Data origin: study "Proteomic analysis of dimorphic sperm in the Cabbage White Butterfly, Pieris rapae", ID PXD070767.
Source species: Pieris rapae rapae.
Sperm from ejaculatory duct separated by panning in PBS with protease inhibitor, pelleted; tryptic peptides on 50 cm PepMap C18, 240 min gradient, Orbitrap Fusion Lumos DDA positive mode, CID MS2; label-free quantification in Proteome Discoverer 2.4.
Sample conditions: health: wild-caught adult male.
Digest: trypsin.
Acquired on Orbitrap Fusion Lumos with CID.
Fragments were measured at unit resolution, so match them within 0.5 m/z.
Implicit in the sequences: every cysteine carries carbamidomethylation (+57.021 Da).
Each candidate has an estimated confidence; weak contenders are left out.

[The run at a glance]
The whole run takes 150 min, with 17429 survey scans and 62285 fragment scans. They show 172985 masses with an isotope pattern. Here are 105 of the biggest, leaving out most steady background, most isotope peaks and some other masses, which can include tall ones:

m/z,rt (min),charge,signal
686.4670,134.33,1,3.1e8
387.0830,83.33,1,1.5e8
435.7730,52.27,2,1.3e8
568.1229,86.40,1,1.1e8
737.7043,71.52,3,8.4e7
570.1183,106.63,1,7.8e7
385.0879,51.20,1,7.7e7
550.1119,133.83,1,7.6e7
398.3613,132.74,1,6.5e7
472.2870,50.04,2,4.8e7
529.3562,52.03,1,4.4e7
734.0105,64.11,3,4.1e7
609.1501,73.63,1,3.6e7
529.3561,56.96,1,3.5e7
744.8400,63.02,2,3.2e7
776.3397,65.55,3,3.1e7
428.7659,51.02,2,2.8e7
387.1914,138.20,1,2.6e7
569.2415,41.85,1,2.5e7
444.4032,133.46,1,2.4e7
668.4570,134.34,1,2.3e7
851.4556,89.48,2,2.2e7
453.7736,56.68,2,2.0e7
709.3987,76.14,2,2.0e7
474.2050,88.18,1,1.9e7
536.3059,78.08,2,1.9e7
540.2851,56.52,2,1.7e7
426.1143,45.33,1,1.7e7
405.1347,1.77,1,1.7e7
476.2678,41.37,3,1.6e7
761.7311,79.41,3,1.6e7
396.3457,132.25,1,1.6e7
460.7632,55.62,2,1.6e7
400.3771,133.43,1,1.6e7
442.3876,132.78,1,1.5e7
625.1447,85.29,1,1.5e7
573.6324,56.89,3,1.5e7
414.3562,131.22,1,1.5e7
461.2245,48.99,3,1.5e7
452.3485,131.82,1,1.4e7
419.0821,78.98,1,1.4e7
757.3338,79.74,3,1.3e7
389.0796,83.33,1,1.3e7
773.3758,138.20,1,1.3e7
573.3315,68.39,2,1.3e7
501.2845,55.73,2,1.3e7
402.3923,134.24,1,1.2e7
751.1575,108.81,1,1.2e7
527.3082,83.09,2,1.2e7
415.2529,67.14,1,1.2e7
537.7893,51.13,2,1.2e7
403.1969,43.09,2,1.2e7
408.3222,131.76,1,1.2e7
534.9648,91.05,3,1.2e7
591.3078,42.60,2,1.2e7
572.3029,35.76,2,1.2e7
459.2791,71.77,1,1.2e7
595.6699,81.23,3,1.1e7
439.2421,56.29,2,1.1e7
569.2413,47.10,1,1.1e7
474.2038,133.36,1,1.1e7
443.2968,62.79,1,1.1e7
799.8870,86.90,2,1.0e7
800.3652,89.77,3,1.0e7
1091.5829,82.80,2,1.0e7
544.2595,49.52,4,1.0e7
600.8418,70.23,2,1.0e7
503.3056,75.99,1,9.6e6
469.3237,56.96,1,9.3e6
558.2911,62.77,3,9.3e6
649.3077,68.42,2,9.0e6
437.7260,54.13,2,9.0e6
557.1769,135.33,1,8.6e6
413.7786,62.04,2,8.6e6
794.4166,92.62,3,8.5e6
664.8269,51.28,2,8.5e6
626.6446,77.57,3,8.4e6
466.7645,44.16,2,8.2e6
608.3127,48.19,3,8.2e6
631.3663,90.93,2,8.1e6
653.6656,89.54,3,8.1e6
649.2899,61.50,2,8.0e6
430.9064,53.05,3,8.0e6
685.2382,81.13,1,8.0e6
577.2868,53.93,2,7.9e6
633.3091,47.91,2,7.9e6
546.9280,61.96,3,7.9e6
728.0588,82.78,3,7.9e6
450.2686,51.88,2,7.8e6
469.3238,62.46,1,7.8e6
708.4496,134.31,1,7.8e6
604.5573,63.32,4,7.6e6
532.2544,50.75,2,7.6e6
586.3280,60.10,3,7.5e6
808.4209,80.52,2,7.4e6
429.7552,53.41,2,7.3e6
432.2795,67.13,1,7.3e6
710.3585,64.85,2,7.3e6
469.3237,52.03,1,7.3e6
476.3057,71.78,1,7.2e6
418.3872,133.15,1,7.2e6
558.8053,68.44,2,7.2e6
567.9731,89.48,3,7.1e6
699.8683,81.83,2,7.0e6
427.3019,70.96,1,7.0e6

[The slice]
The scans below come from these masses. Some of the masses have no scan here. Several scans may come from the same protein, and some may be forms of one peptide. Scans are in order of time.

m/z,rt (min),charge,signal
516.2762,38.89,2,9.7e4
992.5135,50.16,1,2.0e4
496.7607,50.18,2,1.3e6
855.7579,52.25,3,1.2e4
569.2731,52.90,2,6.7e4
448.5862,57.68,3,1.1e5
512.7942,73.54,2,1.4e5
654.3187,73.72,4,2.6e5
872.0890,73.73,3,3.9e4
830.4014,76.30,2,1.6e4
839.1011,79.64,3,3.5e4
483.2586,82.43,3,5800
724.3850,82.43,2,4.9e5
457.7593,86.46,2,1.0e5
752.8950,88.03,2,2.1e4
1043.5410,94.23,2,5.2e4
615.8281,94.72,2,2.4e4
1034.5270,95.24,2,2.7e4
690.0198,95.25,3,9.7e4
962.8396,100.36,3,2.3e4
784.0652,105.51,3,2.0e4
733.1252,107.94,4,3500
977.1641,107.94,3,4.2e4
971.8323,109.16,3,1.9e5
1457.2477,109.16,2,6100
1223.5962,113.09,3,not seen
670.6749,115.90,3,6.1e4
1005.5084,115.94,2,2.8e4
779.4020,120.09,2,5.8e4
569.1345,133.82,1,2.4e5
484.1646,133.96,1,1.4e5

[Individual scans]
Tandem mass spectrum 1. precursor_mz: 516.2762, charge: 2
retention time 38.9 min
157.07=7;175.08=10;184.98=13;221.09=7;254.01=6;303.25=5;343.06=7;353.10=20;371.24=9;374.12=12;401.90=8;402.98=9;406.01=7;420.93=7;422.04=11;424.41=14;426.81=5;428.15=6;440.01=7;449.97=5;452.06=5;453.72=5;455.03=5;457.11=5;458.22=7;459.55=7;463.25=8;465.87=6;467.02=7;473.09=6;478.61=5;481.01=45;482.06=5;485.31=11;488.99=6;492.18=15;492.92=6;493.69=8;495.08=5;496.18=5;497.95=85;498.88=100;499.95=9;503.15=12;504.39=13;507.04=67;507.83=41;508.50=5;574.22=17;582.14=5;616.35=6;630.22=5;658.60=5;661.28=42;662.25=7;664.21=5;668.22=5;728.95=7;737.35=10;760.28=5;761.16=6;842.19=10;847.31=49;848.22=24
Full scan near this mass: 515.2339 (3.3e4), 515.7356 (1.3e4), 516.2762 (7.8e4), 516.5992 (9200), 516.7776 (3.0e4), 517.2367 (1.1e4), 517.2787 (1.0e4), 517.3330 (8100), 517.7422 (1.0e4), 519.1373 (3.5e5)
ID: AISVSAEAQR
Confidence in the match: 99%
Marked peaks:
m/z 175.08: y1
m/z 184.98: b2
m/z 254.01: b3-H2O
m/z 343.06: a4
m/z 353.10: b4-H2O
m/z 371.24: b4
m/z 374.12: y3
m/z 424.41: y8++
m/z 458.22: b5
m/z 481.01: y9++
m/z 503.15: y4
m/z 507.04: p-H2O++
m/z 574.22: y5
m/z 630.22: a7
m/z 661.28: y6
m/z 662.25: y6 M+1
m/z 760.28: y7
m/z 847.31: y8
m/z 848.22: y8 M+1

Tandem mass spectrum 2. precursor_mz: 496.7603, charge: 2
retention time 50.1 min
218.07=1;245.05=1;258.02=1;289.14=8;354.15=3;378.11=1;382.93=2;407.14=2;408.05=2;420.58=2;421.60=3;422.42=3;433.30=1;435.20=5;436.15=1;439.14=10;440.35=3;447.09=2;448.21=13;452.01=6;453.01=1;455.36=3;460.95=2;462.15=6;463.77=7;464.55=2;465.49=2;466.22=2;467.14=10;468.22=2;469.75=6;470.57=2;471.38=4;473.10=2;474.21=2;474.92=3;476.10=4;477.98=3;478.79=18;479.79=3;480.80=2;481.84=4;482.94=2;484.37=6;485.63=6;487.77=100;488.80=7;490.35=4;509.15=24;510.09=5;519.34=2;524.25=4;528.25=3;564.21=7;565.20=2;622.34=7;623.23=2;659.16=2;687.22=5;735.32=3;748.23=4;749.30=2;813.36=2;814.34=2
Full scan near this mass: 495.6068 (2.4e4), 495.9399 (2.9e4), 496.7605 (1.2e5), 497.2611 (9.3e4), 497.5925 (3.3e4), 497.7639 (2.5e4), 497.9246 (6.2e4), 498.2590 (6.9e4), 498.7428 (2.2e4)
ID: QELIGYGGR
Confidence in the match: 99%
Marked peaks:
m/z 289.14: y3
m/z 354.15: b3-NH3
m/z 435.20: y4-NH3
m/z 436.15: y4-NH3 M+1
m/z 467.14: b4-NH3
m/z 468.22: b4-NH3 M+1
m/z 484.37: b4
m/z 487.77: p-H2O++
m/z 509.15: y5
m/z 510.09: y5 M+1
m/z 524.25: b5-NH3
m/z 622.34: y6
m/z 623.23: y6 M+1
m/z 687.22: b6-NH3
m/z 735.32: y7

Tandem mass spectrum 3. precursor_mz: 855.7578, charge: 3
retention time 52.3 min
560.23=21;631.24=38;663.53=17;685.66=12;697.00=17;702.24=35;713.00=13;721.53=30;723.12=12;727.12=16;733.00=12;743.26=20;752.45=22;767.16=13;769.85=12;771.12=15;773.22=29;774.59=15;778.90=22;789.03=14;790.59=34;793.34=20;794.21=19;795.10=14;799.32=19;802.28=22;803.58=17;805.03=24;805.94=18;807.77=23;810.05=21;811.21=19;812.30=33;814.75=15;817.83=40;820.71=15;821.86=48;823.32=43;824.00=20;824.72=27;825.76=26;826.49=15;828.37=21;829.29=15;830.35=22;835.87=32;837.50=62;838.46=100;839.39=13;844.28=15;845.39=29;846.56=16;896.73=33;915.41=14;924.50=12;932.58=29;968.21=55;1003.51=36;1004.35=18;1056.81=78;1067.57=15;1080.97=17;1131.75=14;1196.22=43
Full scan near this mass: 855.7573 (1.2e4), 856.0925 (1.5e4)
ID: IAPLEQDKGEGNAGAGAAAAAAAQQER
Confidence in the match: 99%
Marked peaks:
m/z 560.23: y4
m/z 631.24: y5
m/z 702.24: y6
m/z 767.16: b7
m/z 773.22: y7
m/z 790.59: b17++
m/z 835.87: y19++
m/z 844.28: y8
m/z 896.73: b20++
m/z 915.41: y9
m/z 932.58: b21++
m/z 968.21: b22++
m/z 1003.51: b23++
m/z 1067.57: b24++
m/z 1131.75: b25++
m/z 1196.22: b26++

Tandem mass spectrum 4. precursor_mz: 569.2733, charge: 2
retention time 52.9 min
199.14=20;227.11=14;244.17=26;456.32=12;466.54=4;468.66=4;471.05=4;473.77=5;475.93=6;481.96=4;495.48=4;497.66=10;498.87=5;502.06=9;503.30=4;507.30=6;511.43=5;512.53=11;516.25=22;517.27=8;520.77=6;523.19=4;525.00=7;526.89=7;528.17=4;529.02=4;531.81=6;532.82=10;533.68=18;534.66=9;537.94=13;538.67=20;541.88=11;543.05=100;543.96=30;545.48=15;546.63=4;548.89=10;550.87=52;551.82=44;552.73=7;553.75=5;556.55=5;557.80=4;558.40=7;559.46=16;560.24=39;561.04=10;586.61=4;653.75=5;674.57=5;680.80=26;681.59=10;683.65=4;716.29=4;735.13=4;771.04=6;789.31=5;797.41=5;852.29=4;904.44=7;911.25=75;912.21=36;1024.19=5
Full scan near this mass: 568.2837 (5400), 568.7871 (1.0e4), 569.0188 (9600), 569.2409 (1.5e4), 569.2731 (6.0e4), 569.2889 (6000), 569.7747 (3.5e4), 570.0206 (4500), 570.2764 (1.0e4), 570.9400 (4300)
ID: ILGGGEFDDSK
Confidence in the match: 99%
Marked peaks:
m/z 199.14: a2
m/z 227.11: b2
m/z 456.32: y9++
m/z 560.24: p-H2O++
m/z 789.31: b8
m/z 797.41: y7
m/z 904.44: b9
m/z 911.25: y9
m/z 912.21: y9 M+1

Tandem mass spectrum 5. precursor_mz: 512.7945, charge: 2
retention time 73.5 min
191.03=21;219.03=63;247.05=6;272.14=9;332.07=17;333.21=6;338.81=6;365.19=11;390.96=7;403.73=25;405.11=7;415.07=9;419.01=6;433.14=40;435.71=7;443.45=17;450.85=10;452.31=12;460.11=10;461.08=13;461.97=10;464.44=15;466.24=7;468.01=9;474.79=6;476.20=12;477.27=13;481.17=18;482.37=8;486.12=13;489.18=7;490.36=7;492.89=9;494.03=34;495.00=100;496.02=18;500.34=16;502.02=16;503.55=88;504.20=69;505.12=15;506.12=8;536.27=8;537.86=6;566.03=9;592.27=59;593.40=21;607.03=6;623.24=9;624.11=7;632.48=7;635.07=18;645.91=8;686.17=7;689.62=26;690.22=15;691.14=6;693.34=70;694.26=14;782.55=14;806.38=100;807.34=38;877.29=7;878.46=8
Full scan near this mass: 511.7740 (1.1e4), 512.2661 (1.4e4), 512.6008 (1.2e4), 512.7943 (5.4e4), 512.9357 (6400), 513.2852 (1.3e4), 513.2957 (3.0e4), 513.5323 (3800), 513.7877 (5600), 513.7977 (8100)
ID: FALTGAVFAK
Confidence in the match: 99%
Marked peaks:
m/z 191.03: a2
m/z 219.03: b2
m/z 332.07: b3
m/z 365.19: y3
m/z 403.73: y8++
m/z 405.11: a4
m/z 415.07: b4-H2O
m/z 433.14: b4
m/z 503.55: p-H2O++
m/z 592.27: y6
m/z 593.40: y6 M+1
m/z 693.34: y7
m/z 694.26: y7 M+1
m/z 806.38: y8
m/z 877.29: y9
m/z 878.46: b9

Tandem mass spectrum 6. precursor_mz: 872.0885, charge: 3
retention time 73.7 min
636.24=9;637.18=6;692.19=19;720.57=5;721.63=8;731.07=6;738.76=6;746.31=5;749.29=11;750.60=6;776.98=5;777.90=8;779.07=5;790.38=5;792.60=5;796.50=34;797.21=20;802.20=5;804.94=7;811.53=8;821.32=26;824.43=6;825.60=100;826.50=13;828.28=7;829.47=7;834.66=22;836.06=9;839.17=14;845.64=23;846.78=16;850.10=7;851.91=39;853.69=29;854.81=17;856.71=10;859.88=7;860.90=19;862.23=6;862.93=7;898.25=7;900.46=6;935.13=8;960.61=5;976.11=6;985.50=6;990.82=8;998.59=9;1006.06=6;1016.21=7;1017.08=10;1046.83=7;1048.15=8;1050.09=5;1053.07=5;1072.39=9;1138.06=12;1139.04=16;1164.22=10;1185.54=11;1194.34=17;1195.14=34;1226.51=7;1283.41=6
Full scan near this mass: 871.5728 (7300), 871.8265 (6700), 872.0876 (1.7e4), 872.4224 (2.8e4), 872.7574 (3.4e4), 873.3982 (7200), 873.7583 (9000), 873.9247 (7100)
ID: LLLDQNYKEDVCMDKLESCLK
Confidence in the match: 99%
Marked peaks:
m/z 636.24: y5
m/z 692.19: y11++
m/z 749.29: y6 or y12++
m/z 834.66: y20+++
m/z 1138.06: y18++

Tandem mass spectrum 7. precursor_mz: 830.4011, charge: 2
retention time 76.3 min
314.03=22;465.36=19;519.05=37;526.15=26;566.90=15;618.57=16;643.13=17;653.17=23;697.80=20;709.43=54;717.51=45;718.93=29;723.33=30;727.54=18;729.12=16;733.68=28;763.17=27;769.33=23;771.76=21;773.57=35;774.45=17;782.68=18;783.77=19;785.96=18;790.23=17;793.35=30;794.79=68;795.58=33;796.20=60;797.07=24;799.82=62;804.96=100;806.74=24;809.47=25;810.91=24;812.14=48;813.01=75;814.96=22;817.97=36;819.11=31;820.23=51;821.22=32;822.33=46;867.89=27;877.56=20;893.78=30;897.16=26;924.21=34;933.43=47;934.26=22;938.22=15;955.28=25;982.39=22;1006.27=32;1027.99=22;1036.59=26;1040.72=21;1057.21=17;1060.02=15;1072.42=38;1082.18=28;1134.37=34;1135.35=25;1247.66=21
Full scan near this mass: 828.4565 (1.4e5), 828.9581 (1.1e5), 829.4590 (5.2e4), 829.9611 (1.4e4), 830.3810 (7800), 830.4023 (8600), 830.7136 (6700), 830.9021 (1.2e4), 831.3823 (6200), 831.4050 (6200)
ID: DVVVIQWDGEDGTAR
Confidence in the match: 90%
Marked peaks:
m/z 314.03: b3
m/z 519.05: y5
m/z 526.15: b5
m/z 723.33: y13++
m/z 820.23: y8
m/z 955.28: b8
m/z 1006.27: y9
m/z 1134.37: y10
m/z 1135.35: y10 M+1
m/z 1247.66: y11

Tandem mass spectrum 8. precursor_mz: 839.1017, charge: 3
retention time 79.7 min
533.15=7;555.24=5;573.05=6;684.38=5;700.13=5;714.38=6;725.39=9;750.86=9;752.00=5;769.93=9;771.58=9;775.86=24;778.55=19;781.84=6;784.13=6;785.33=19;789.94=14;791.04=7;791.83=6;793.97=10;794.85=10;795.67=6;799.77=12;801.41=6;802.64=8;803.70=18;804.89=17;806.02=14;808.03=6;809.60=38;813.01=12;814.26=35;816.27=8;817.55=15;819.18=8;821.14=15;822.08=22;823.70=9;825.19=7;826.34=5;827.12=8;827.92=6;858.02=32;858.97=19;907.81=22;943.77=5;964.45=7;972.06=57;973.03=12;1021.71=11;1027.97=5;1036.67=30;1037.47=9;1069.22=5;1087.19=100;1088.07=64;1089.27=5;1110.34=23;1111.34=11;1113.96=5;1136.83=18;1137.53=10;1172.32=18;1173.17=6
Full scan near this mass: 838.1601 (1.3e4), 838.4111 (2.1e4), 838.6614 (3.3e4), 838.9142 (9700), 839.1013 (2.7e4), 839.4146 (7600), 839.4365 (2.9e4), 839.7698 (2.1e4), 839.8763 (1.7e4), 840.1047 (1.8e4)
ID: TAAVTEEVPIVIGDEYIKEGEPR
Confidence in the match: 90%
Marked peaks:
m/z 555.24: b6-H2O
m/z 684.38: b7-H2O
m/z 725.39: y19+++
m/z 801.41: b8
m/z 809.60: y14++
m/z 858.02: y15++
m/z 907.81: y16++
m/z 972.06: y17++
m/z 1036.67: y18++
m/z 1087.19: y19++
m/z 1136.83: y20++
m/z 1172.32: y21++

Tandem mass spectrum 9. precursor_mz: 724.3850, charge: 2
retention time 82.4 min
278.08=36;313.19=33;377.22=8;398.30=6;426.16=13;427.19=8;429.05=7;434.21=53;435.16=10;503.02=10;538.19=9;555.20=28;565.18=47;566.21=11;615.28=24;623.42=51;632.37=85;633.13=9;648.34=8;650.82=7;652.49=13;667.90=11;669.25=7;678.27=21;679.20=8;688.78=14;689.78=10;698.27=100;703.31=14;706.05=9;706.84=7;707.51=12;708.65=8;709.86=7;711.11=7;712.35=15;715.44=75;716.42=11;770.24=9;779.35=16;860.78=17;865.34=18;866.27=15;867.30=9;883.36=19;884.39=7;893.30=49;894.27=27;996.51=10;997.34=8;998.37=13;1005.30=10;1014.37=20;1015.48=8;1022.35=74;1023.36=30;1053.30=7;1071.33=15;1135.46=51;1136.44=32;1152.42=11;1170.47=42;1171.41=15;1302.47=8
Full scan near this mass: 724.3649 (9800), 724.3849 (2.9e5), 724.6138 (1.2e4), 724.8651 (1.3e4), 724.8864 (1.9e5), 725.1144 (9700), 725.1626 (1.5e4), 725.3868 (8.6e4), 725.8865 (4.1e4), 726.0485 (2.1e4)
ID: LAQLENTIMGVMK
Confidence in the match: 99%
Marked peaks:
m/z 278.08: y2
m/z 313.19: b3
m/z 377.22: y3
m/z 398.30: a4
m/z 426.16: b4
m/z 434.21: y4
m/z 435.16: y4 M+1
m/z 538.19: b5-NH3
m/z 555.20: b5
m/z 565.18: y5
m/z 566.21: y5 M+1
m/z 632.37: y11++
m/z 667.90: y12++
m/z 669.25: b6
m/z 678.27: y6
m/z 679.20: y6 M+1
m/z 715.44: p-H2O++
m/z 770.24: b7
m/z 779.35: y7
m/z 865.34: b8-H2O
m/z 883.36: b8
m/z 884.39: b8 M+1
m/z 893.30: y8
m/z 894.27: y8 M+1
m/z 1014.37: b9
m/z 1015.48: b9 M+1
m/z 1022.35: y9
m/z 1023.36: y9 M+1
m/z 1053.30: b10-H2O
m/z 1071.33: b10
m/z 1135.46: y10
m/z 1136.44: y10 M+1
m/z 1152.42: b11-H2O
m/z 1170.47: b11
m/z 1171.41: b11 M+1

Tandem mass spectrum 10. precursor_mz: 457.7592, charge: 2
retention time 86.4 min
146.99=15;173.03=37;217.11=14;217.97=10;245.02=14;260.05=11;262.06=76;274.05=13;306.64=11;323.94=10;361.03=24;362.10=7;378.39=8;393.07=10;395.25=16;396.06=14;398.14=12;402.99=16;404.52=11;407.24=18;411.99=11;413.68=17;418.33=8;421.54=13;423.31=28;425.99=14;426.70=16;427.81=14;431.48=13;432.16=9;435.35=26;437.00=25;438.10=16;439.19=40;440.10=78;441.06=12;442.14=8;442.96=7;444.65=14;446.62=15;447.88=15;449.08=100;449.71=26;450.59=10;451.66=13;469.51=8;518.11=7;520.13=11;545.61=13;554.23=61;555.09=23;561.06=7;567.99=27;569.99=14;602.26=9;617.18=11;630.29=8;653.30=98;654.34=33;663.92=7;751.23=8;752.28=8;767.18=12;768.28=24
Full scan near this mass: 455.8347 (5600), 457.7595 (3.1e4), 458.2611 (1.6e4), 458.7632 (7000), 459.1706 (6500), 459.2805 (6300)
ID: FNVFFLK
Confidence in the match: 99%
Marked peaks:
m/z 146.99: y1
m/z 245.02: b2-NH3
m/z 260.05: y2
m/z 262.06: b2
m/z 361.03: b3
m/z 362.10: b3 M+1
m/z 407.24: y3
m/z 449.08: p-H2O++
m/z 554.23: y4
m/z 555.09: y4 M+1
m/z 653.30: y5
m/z 654.34: y5 M+1
m/z 768.28: b6

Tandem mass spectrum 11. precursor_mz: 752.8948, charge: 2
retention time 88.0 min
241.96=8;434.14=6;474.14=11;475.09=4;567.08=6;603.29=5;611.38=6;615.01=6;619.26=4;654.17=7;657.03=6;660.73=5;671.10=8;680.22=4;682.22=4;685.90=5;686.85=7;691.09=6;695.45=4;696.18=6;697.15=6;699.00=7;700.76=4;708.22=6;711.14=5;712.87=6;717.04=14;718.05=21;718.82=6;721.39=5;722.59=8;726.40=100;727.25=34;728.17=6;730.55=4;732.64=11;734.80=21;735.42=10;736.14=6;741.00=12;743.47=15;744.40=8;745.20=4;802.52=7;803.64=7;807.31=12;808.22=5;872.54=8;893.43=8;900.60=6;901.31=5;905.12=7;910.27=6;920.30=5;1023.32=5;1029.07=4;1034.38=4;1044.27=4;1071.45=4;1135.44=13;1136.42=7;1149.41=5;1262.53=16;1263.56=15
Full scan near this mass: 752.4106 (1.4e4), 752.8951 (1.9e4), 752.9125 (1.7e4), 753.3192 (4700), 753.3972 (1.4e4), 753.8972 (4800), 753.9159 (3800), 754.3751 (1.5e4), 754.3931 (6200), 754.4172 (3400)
ID: no confident match

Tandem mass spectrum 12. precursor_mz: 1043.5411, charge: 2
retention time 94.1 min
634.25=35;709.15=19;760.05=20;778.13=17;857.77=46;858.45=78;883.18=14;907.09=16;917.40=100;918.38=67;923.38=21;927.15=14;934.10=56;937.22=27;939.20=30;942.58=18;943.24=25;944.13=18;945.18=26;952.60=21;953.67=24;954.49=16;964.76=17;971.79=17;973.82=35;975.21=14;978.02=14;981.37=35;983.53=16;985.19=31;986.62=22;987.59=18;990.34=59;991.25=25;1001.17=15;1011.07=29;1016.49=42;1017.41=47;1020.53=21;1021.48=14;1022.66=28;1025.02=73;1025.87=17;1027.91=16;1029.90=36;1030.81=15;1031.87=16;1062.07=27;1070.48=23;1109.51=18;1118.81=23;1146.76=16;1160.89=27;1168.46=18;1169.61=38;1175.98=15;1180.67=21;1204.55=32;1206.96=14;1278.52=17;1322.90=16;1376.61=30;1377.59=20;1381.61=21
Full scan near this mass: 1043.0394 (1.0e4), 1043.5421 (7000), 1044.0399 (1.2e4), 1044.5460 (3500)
ID: EAGLPAGIVN[Deamidated]FVPADGPTFGR
Confidence in the match: 25%
Runners-up: EAGLPAGIVNFVPADGPTFGR picked at isotope +1 (5%)
A deamidated peptide is hard to tell from a heavier isotope of the unmodified one.
Marked peaks for the first candidate:
m/z 634.25: y6
m/z 858.45: y17++
m/z 917.40: y9
m/z 918.38: y9 M+1
m/z 923.38: b10
m/z 1016.49: y10
m/z 1070.48: b11
m/z 1169.61: b12
m/z 1278.52: y12

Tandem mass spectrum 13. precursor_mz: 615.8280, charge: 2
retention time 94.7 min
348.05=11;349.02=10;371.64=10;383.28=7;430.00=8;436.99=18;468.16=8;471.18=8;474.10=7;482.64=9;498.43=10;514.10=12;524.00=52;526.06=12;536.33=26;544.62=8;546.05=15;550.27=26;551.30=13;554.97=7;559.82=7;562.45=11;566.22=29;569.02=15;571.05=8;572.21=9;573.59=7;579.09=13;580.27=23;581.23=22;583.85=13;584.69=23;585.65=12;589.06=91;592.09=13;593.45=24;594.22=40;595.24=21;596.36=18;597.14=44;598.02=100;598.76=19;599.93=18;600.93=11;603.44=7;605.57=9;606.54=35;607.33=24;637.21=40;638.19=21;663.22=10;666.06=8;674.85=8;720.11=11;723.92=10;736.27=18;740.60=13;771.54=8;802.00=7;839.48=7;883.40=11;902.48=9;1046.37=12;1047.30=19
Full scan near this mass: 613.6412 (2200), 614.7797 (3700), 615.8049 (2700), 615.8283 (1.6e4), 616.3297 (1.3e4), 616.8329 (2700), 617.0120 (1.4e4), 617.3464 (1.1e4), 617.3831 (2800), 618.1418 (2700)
ID: ALYFVSIFDR
Confidence in the match: 99%
Marked peaks:
m/z 348.05: b3
m/z 436.99: y3
m/z 524.00: y8++
m/z 550.27: y4
m/z 580.27: y9++
m/z 594.22: b5
m/z 595.24: b5 M+1
m/z 606.54: p-H2O++
m/z 637.21: y5
m/z 638.19: y5 M+1
m/z 663.22: b6-H2O
m/z 736.27: y6
m/z 883.40: y7
m/z 1046.37: y8

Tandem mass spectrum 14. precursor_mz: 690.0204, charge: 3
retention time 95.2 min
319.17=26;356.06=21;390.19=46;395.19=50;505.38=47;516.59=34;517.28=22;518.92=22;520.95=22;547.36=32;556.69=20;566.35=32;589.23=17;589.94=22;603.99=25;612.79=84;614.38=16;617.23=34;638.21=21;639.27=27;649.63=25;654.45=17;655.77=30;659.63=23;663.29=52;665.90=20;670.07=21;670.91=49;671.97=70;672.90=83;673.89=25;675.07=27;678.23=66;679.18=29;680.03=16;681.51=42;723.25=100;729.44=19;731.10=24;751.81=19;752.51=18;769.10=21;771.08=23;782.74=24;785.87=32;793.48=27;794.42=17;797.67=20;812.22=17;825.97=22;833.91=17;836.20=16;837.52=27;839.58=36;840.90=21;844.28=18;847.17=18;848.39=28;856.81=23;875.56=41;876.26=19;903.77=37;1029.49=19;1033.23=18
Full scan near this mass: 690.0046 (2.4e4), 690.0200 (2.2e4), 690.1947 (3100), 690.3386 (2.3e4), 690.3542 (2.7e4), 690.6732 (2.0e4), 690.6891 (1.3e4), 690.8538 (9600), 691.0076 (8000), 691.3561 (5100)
ID: FQDFGVVNEPVLGYLAGSR
Confidence in the match: 90%
Marked peaks:
m/z 319.17: y3
m/z 390.19: y4
m/z 516.59: y10++
m/z 518.92: b9++
m/z 617.23: b11++
m/z 638.21: y12++
m/z 723.25: y7
m/z 793.48: b7
m/z 794.42: b7 M+1
m/z 839.58: y16++
m/z 875.56: b16++
m/z 903.77: b17++

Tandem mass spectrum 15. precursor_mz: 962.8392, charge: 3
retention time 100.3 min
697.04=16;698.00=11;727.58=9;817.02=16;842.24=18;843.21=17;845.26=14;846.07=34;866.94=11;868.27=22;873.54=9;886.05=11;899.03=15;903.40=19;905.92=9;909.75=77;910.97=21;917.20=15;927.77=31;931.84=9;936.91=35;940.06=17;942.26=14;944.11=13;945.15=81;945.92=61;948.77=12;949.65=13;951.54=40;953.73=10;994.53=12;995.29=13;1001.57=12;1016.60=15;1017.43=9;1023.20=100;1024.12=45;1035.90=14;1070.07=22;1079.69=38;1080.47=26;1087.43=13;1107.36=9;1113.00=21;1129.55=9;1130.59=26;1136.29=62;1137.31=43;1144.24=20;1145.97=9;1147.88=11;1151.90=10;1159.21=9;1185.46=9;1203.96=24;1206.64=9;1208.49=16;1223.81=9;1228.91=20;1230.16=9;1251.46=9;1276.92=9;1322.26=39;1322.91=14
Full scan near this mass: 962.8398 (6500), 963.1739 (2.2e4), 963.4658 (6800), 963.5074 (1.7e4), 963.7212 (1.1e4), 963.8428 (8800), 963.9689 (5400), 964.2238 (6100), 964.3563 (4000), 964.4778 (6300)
ID: GWGESVIIGVAGAGEEISTRPFQLVTGR
Confidence in the match: 90%
Marked peaks:
m/z 817.02: y14++
m/z 909.75: y17++
m/z 945.15: y18++
m/z 994.53: y19++
m/z 1023.20: y20++
m/z 1079.69: y21++
m/z 1136.29: y22++
m/z 1322.26: y26++

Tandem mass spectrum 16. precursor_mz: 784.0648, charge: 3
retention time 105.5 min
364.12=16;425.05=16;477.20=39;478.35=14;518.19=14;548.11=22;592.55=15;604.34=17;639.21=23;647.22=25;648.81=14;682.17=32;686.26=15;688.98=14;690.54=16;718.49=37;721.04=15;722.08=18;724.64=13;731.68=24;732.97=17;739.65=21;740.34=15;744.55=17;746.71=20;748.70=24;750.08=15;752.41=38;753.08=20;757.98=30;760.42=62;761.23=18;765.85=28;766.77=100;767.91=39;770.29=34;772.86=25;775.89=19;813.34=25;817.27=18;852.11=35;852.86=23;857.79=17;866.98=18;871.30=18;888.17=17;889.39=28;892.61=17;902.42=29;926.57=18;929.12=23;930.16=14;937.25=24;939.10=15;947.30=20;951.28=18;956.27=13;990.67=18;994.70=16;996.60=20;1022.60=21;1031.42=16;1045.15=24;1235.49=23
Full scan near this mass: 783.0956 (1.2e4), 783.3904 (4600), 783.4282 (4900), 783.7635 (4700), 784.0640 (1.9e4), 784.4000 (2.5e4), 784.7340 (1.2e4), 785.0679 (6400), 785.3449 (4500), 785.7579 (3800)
ID: VESGSNCAIFGLGAVGLAVALGCK
Confidence in the match: 90%
Marked peaks:
m/z 364.12: y3
m/z 477.20: y4
m/z 478.35: y4 M+1
m/z 548.11: y5
m/z 647.22: y6
m/z 682.17: b14++
m/z 718.49: y7
m/z 760.42: b16++
m/z 852.11: b18++
m/z 1022.60: b22++
m/z 1235.49: b12

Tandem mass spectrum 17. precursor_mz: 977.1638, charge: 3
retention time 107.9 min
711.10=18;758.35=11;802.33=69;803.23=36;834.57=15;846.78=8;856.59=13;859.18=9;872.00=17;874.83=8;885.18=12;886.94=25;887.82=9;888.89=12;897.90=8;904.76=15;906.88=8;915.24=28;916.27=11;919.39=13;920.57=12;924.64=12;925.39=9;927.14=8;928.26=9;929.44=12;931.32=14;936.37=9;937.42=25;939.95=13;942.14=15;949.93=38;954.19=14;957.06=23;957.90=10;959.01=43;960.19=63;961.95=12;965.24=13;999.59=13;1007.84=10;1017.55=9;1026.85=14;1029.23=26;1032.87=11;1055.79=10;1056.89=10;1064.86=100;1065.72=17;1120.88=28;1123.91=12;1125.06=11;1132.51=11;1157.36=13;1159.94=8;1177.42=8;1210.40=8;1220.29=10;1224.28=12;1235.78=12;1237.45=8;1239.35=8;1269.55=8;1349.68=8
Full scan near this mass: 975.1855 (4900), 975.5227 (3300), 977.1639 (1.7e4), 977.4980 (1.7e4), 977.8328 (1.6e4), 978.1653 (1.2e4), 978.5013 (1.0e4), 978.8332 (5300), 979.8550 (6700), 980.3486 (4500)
ID: M[Oxidation]VQNSAVGTLSNVITQIQNLPNMDLGR
Confidence in the match: 90%
Marked peaks:
m/z 802.33: y7
m/z 856.59: y15++
m/z 886.94: b17++
m/z 915.24: y8
m/z 916.27: y8 M+1
m/z 957.06: y17++
m/z 1007.84: b19++
m/z 1029.23: y9
m/z 1064.86: b20++
m/z 1157.36: y10
m/z 1177.42: y22++
m/z 1235.78: b23++
m/z 1349.68: b25++

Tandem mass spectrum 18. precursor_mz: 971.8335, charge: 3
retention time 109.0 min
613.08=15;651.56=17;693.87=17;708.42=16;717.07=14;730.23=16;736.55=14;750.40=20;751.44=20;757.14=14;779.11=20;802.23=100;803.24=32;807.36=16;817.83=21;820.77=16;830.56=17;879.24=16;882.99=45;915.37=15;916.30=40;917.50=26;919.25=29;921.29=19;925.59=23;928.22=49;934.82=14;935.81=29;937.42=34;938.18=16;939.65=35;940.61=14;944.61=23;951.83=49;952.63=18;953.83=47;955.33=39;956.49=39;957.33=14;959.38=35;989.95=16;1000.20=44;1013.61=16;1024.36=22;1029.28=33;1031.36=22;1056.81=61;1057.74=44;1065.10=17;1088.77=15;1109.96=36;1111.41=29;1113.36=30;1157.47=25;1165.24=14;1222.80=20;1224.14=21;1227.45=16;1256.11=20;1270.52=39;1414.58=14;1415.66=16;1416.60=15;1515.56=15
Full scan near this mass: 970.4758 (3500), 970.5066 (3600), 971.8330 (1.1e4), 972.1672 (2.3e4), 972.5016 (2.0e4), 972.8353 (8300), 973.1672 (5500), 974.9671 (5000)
Against scan 17, this peptide measures about 15.99 Da lighter. Recurring here: scan 17's y7, y8, y9 and y10. Shifted by that mass, divided by the ion's charge: that scan's b17++ to 879.24, b19++ to 1000.20, b20++ to 1056.81, b23++ to 1227.45.
ID: MVQNSAVGTLSNVITQIQNLPNMDLGR
Confidence in the match: 90%
Marked peaks:
m/z 613.08: b6-H2O
m/z 651.56: b13++
m/z 730.23: b7
m/z 750.40: y13++
m/z 802.23: y7
m/z 803.24: y7 M+1
m/z 807.36: y14++
m/z 879.24: b17++
m/z 915.37: y8
m/z 1000.20: b19++
m/z 1013.61: y18++
m/z 1029.28: y9
m/z 1056.81: b20++
m/z 1157.47: y10
m/z 1227.45: b23++
m/z 1270.52: y11
m/z 1414.58: b14
m/z 1415.66: b14 M+1
m/z 1515.56: b15

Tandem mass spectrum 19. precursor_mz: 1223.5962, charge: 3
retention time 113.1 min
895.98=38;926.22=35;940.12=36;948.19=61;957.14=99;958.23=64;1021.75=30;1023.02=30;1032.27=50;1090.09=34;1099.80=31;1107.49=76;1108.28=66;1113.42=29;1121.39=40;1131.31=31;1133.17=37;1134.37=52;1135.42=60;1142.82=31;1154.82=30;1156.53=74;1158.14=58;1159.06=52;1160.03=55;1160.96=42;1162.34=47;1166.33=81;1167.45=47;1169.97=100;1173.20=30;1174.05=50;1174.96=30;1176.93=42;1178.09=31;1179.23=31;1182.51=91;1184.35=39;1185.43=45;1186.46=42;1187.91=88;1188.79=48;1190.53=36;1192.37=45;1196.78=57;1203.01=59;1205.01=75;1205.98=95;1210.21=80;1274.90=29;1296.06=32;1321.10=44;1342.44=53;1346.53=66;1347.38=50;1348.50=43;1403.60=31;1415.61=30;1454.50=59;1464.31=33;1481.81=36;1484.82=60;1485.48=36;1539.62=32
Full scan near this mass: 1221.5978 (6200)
ID: DANTQAVYITFETPEQAQQAINLLNGFELEGSR picked at isotope +1
Confidence in the match: 25%
Runners-up: DAN[Deamidated]TQAVYITFETPEQAQQAINLLNGFELEGSR (25%); DANTQ[Deamidated]AVYITFETPEQAQQAINLLNGFELEGSR (5%)
A deamidated peptide is hard to tell from a heavier isotope of the unmodified one.
Marked peaks for the first candidate:
m/z 1107.49: y20++
m/z 1121.39: y10
m/z 1158.14: y21++
m/z 1296.06: y23++
m/z 1484.82: y26++

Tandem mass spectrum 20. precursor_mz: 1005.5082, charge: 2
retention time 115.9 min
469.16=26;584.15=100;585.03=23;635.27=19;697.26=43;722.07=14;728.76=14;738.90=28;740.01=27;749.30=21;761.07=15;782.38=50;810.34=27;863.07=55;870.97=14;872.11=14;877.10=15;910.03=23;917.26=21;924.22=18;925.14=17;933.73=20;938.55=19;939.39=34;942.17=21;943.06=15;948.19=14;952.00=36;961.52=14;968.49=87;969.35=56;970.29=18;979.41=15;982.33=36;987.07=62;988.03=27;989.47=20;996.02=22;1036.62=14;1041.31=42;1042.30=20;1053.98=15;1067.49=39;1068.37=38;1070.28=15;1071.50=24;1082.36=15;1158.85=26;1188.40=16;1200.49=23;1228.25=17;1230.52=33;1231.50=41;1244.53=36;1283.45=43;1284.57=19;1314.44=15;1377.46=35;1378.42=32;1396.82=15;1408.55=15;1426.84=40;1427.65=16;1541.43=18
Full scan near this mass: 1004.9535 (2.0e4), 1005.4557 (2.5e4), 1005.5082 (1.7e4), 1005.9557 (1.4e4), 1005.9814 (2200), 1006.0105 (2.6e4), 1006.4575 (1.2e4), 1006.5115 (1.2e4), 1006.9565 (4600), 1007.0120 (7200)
ID: SVVQAEIDSAAELIDFFR
Confidence in the match: 99%
Marked peaks:
m/z 469.16: y3
m/z 584.15: y4
m/z 585.03: y4 M+1
m/z 697.26: y5
m/z 810.34: y6
m/z 863.07: y15++
m/z 939.39: y7
m/z 1071.50: b11
m/z 1200.49: b12
m/z 1283.45: y11
m/z 1284.57: y11 M+1
m/z 1408.55: b14-H2O

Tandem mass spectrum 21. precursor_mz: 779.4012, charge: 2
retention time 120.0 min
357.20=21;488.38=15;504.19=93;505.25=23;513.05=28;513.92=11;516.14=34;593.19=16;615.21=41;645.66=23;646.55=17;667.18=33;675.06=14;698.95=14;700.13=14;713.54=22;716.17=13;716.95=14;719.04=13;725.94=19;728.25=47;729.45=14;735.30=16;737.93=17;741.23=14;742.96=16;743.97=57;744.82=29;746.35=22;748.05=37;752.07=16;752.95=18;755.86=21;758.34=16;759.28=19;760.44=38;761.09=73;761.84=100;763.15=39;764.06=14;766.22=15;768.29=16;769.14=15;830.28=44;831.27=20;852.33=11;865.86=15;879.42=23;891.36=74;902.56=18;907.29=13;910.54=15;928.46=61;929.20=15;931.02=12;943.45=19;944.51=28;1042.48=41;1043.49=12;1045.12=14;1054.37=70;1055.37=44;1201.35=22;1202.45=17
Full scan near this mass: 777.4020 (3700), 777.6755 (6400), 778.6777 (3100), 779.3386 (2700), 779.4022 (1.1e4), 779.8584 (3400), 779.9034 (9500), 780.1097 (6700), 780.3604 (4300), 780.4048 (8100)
ID: [Acetyl]-MENVVLYYFPIK
Confidence in the match: 99%
Marked peaks:
m/z 357.20: y3
m/z 504.19: y4
m/z 505.25: y4 M+1
m/z 516.14: b4
m/z 615.21: b5
m/z 667.18: y5
m/z 728.25: b6
m/z 830.28: y6
m/z 831.27: y6 M+1
m/z 891.36: b7
m/z 943.45: y7
m/z 1042.48: y8
m/z 1043.49: y8 M+1
m/z 1054.37: b8
m/z 1055.37: b8 M+1
m/z 1201.35: b9
m/z 1202.45: b9 M+1

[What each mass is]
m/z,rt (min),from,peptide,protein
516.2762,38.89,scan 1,AISVSAEAQR,Multifunctional fusion protein (A0A220K8K2)
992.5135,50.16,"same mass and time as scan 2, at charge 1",QELIGYGGR,Uncharacterized protein (A0A821YHR9)
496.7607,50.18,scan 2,QELIGYGGR,Uncharacterized protein (A0A821YHR9)
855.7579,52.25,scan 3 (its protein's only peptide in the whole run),IAPLEQDKGEGNAGAGAAAAAAAQQER,RRM domain-containing protein (A0A821LLE3) (rests on one peptide)
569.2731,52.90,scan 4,ILGGGEFDDSK,Multifunctional fusion protein (A0A220K8K2)
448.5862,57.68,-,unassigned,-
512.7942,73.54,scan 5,FALTGAVFAK,Multifunctional fusion protein (A0A220K8K2)
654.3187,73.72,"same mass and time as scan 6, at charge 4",LLLDQNYKEDVCMDKLESCLK,Uncharacterized protein (A0A821YHR9)
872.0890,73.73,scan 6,LLLDQNYKEDVCMDKLESCLK,Uncharacterized protein (A0A821YHR9)
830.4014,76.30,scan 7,DVVVIQWDGEDGTAR,Regucalcin (A0A821S0T9)
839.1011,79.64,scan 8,TAAVTEEVPIVIGDEYIKEGEPR,Multifunctional fusion protein (A0A220K8K2)
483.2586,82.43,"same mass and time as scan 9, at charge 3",LAQLENTIMGVMK,Uncharacterized protein (A0A821YHR9)
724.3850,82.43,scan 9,LAQLENTIMGVMK,Uncharacterized protein (A0A821YHR9)
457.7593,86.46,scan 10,FNVFFLK,Multifunctional fusion protein (A0A220K8K2)
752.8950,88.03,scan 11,unassigned,-
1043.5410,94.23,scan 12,EAGLPAGIVN[Deamidated]FVPADGPTFGR (only a guess),"Multifunctional fusion protein (A0A220K8K2), if the peptide is right"
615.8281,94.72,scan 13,ALYFVSIFDR,Regucalcin (A0A821S0T9)
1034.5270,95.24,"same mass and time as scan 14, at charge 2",FQDFGVVNEPVLGYLAGSR,Multifunctional fusion protein (A0A220K8K2)
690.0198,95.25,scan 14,FQDFGVVNEPVLGYLAGSR,Multifunctional fusion protein (A0A220K8K2)
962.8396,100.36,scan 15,GWGESVIIGVAGAGEEISTRPFQLVTGR,S-(hydroxymethyl)glutathione dehydrogenase (A0A9P0TJT4)
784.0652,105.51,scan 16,VESGSNCAIFGLGAVGLAVALGCK,S-(hydroxymethyl)glutathione dehydrogenase (A0A9P0TJT4)
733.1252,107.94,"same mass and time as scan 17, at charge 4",M[Oxidation]VQNSAVGTLSNVITQIQNLPNMDLGR,Uncharacterized protein (A0A821YHR9)
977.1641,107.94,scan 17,M[Oxidation]VQNSAVGTLSNVITQIQNLPNMDLGR,Uncharacterized protein (A0A821YHR9)
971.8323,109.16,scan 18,MVQNSAVGTLSNVITQIQNLPNMDLGR,Uncharacterized protein (A0A821YHR9)
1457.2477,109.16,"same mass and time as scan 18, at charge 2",MVQNSAVGTLSNVITQIQNLPNMDLGR,Uncharacterized protein (A0A821YHR9)
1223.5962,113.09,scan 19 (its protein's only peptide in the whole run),DANTQAVYITFETPEQAQQAINLLNGFELEGSR picked at isotope +1 (only a guess),"RRM domain-containing protein (A0A821LLE3), if the peptide is right (rests on one peptide)"
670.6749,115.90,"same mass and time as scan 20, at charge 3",SVVQAEIDSAAELIDFFR,Multifunctional fusion protein (A0A220K8K2)
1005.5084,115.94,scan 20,SVVQAEIDSAAELIDFFR,Multifunctional fusion protein (A0A220K8K2)
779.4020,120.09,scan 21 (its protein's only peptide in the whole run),[Acetyl]-MENVVLYYFPIK,glutathione transferase (A0A1P8L0T6) (rests on one peptide)
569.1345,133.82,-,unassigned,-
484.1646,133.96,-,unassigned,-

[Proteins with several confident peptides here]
- Scans 1, 4, 5, 8, 10, 14 and 20: 7 peptides of Multifunctional fusion protein (A0A220K8K2, Pieris rapae). These scans cover residues 29-47, 59-81, 107-116, 156-180, 418-428 and 479-488 of its 567 residues. Scan 12 may belong here too.
- Scans 2, 6, 9, 17 and 18: 4 peptides of Uncharacterized protein (PMACD_LOCUS16038, A0A821YHR9, Pieris macdunnoughi). These scans cover residues 44-70, 94-106, 129-149 and 171-179 of its 192 residues.
- Scans 7 and 13: 2 peptides of Regucalcin (PMACD_LOCUS6914, A0A821S0T9, Pieris macdunnoughi). These scans cover residues 26-35 and 76-90 of its 304 residues.
- Scans 15 and 16: 2 peptides of S-(hydroxymethyl)glutathione dehydrogenase (PIBRA_LOCUS9331, A0A9P0TJT4, Pieris brassicae). These scans cover residues 191-214 and 287-314 of its 376 residues.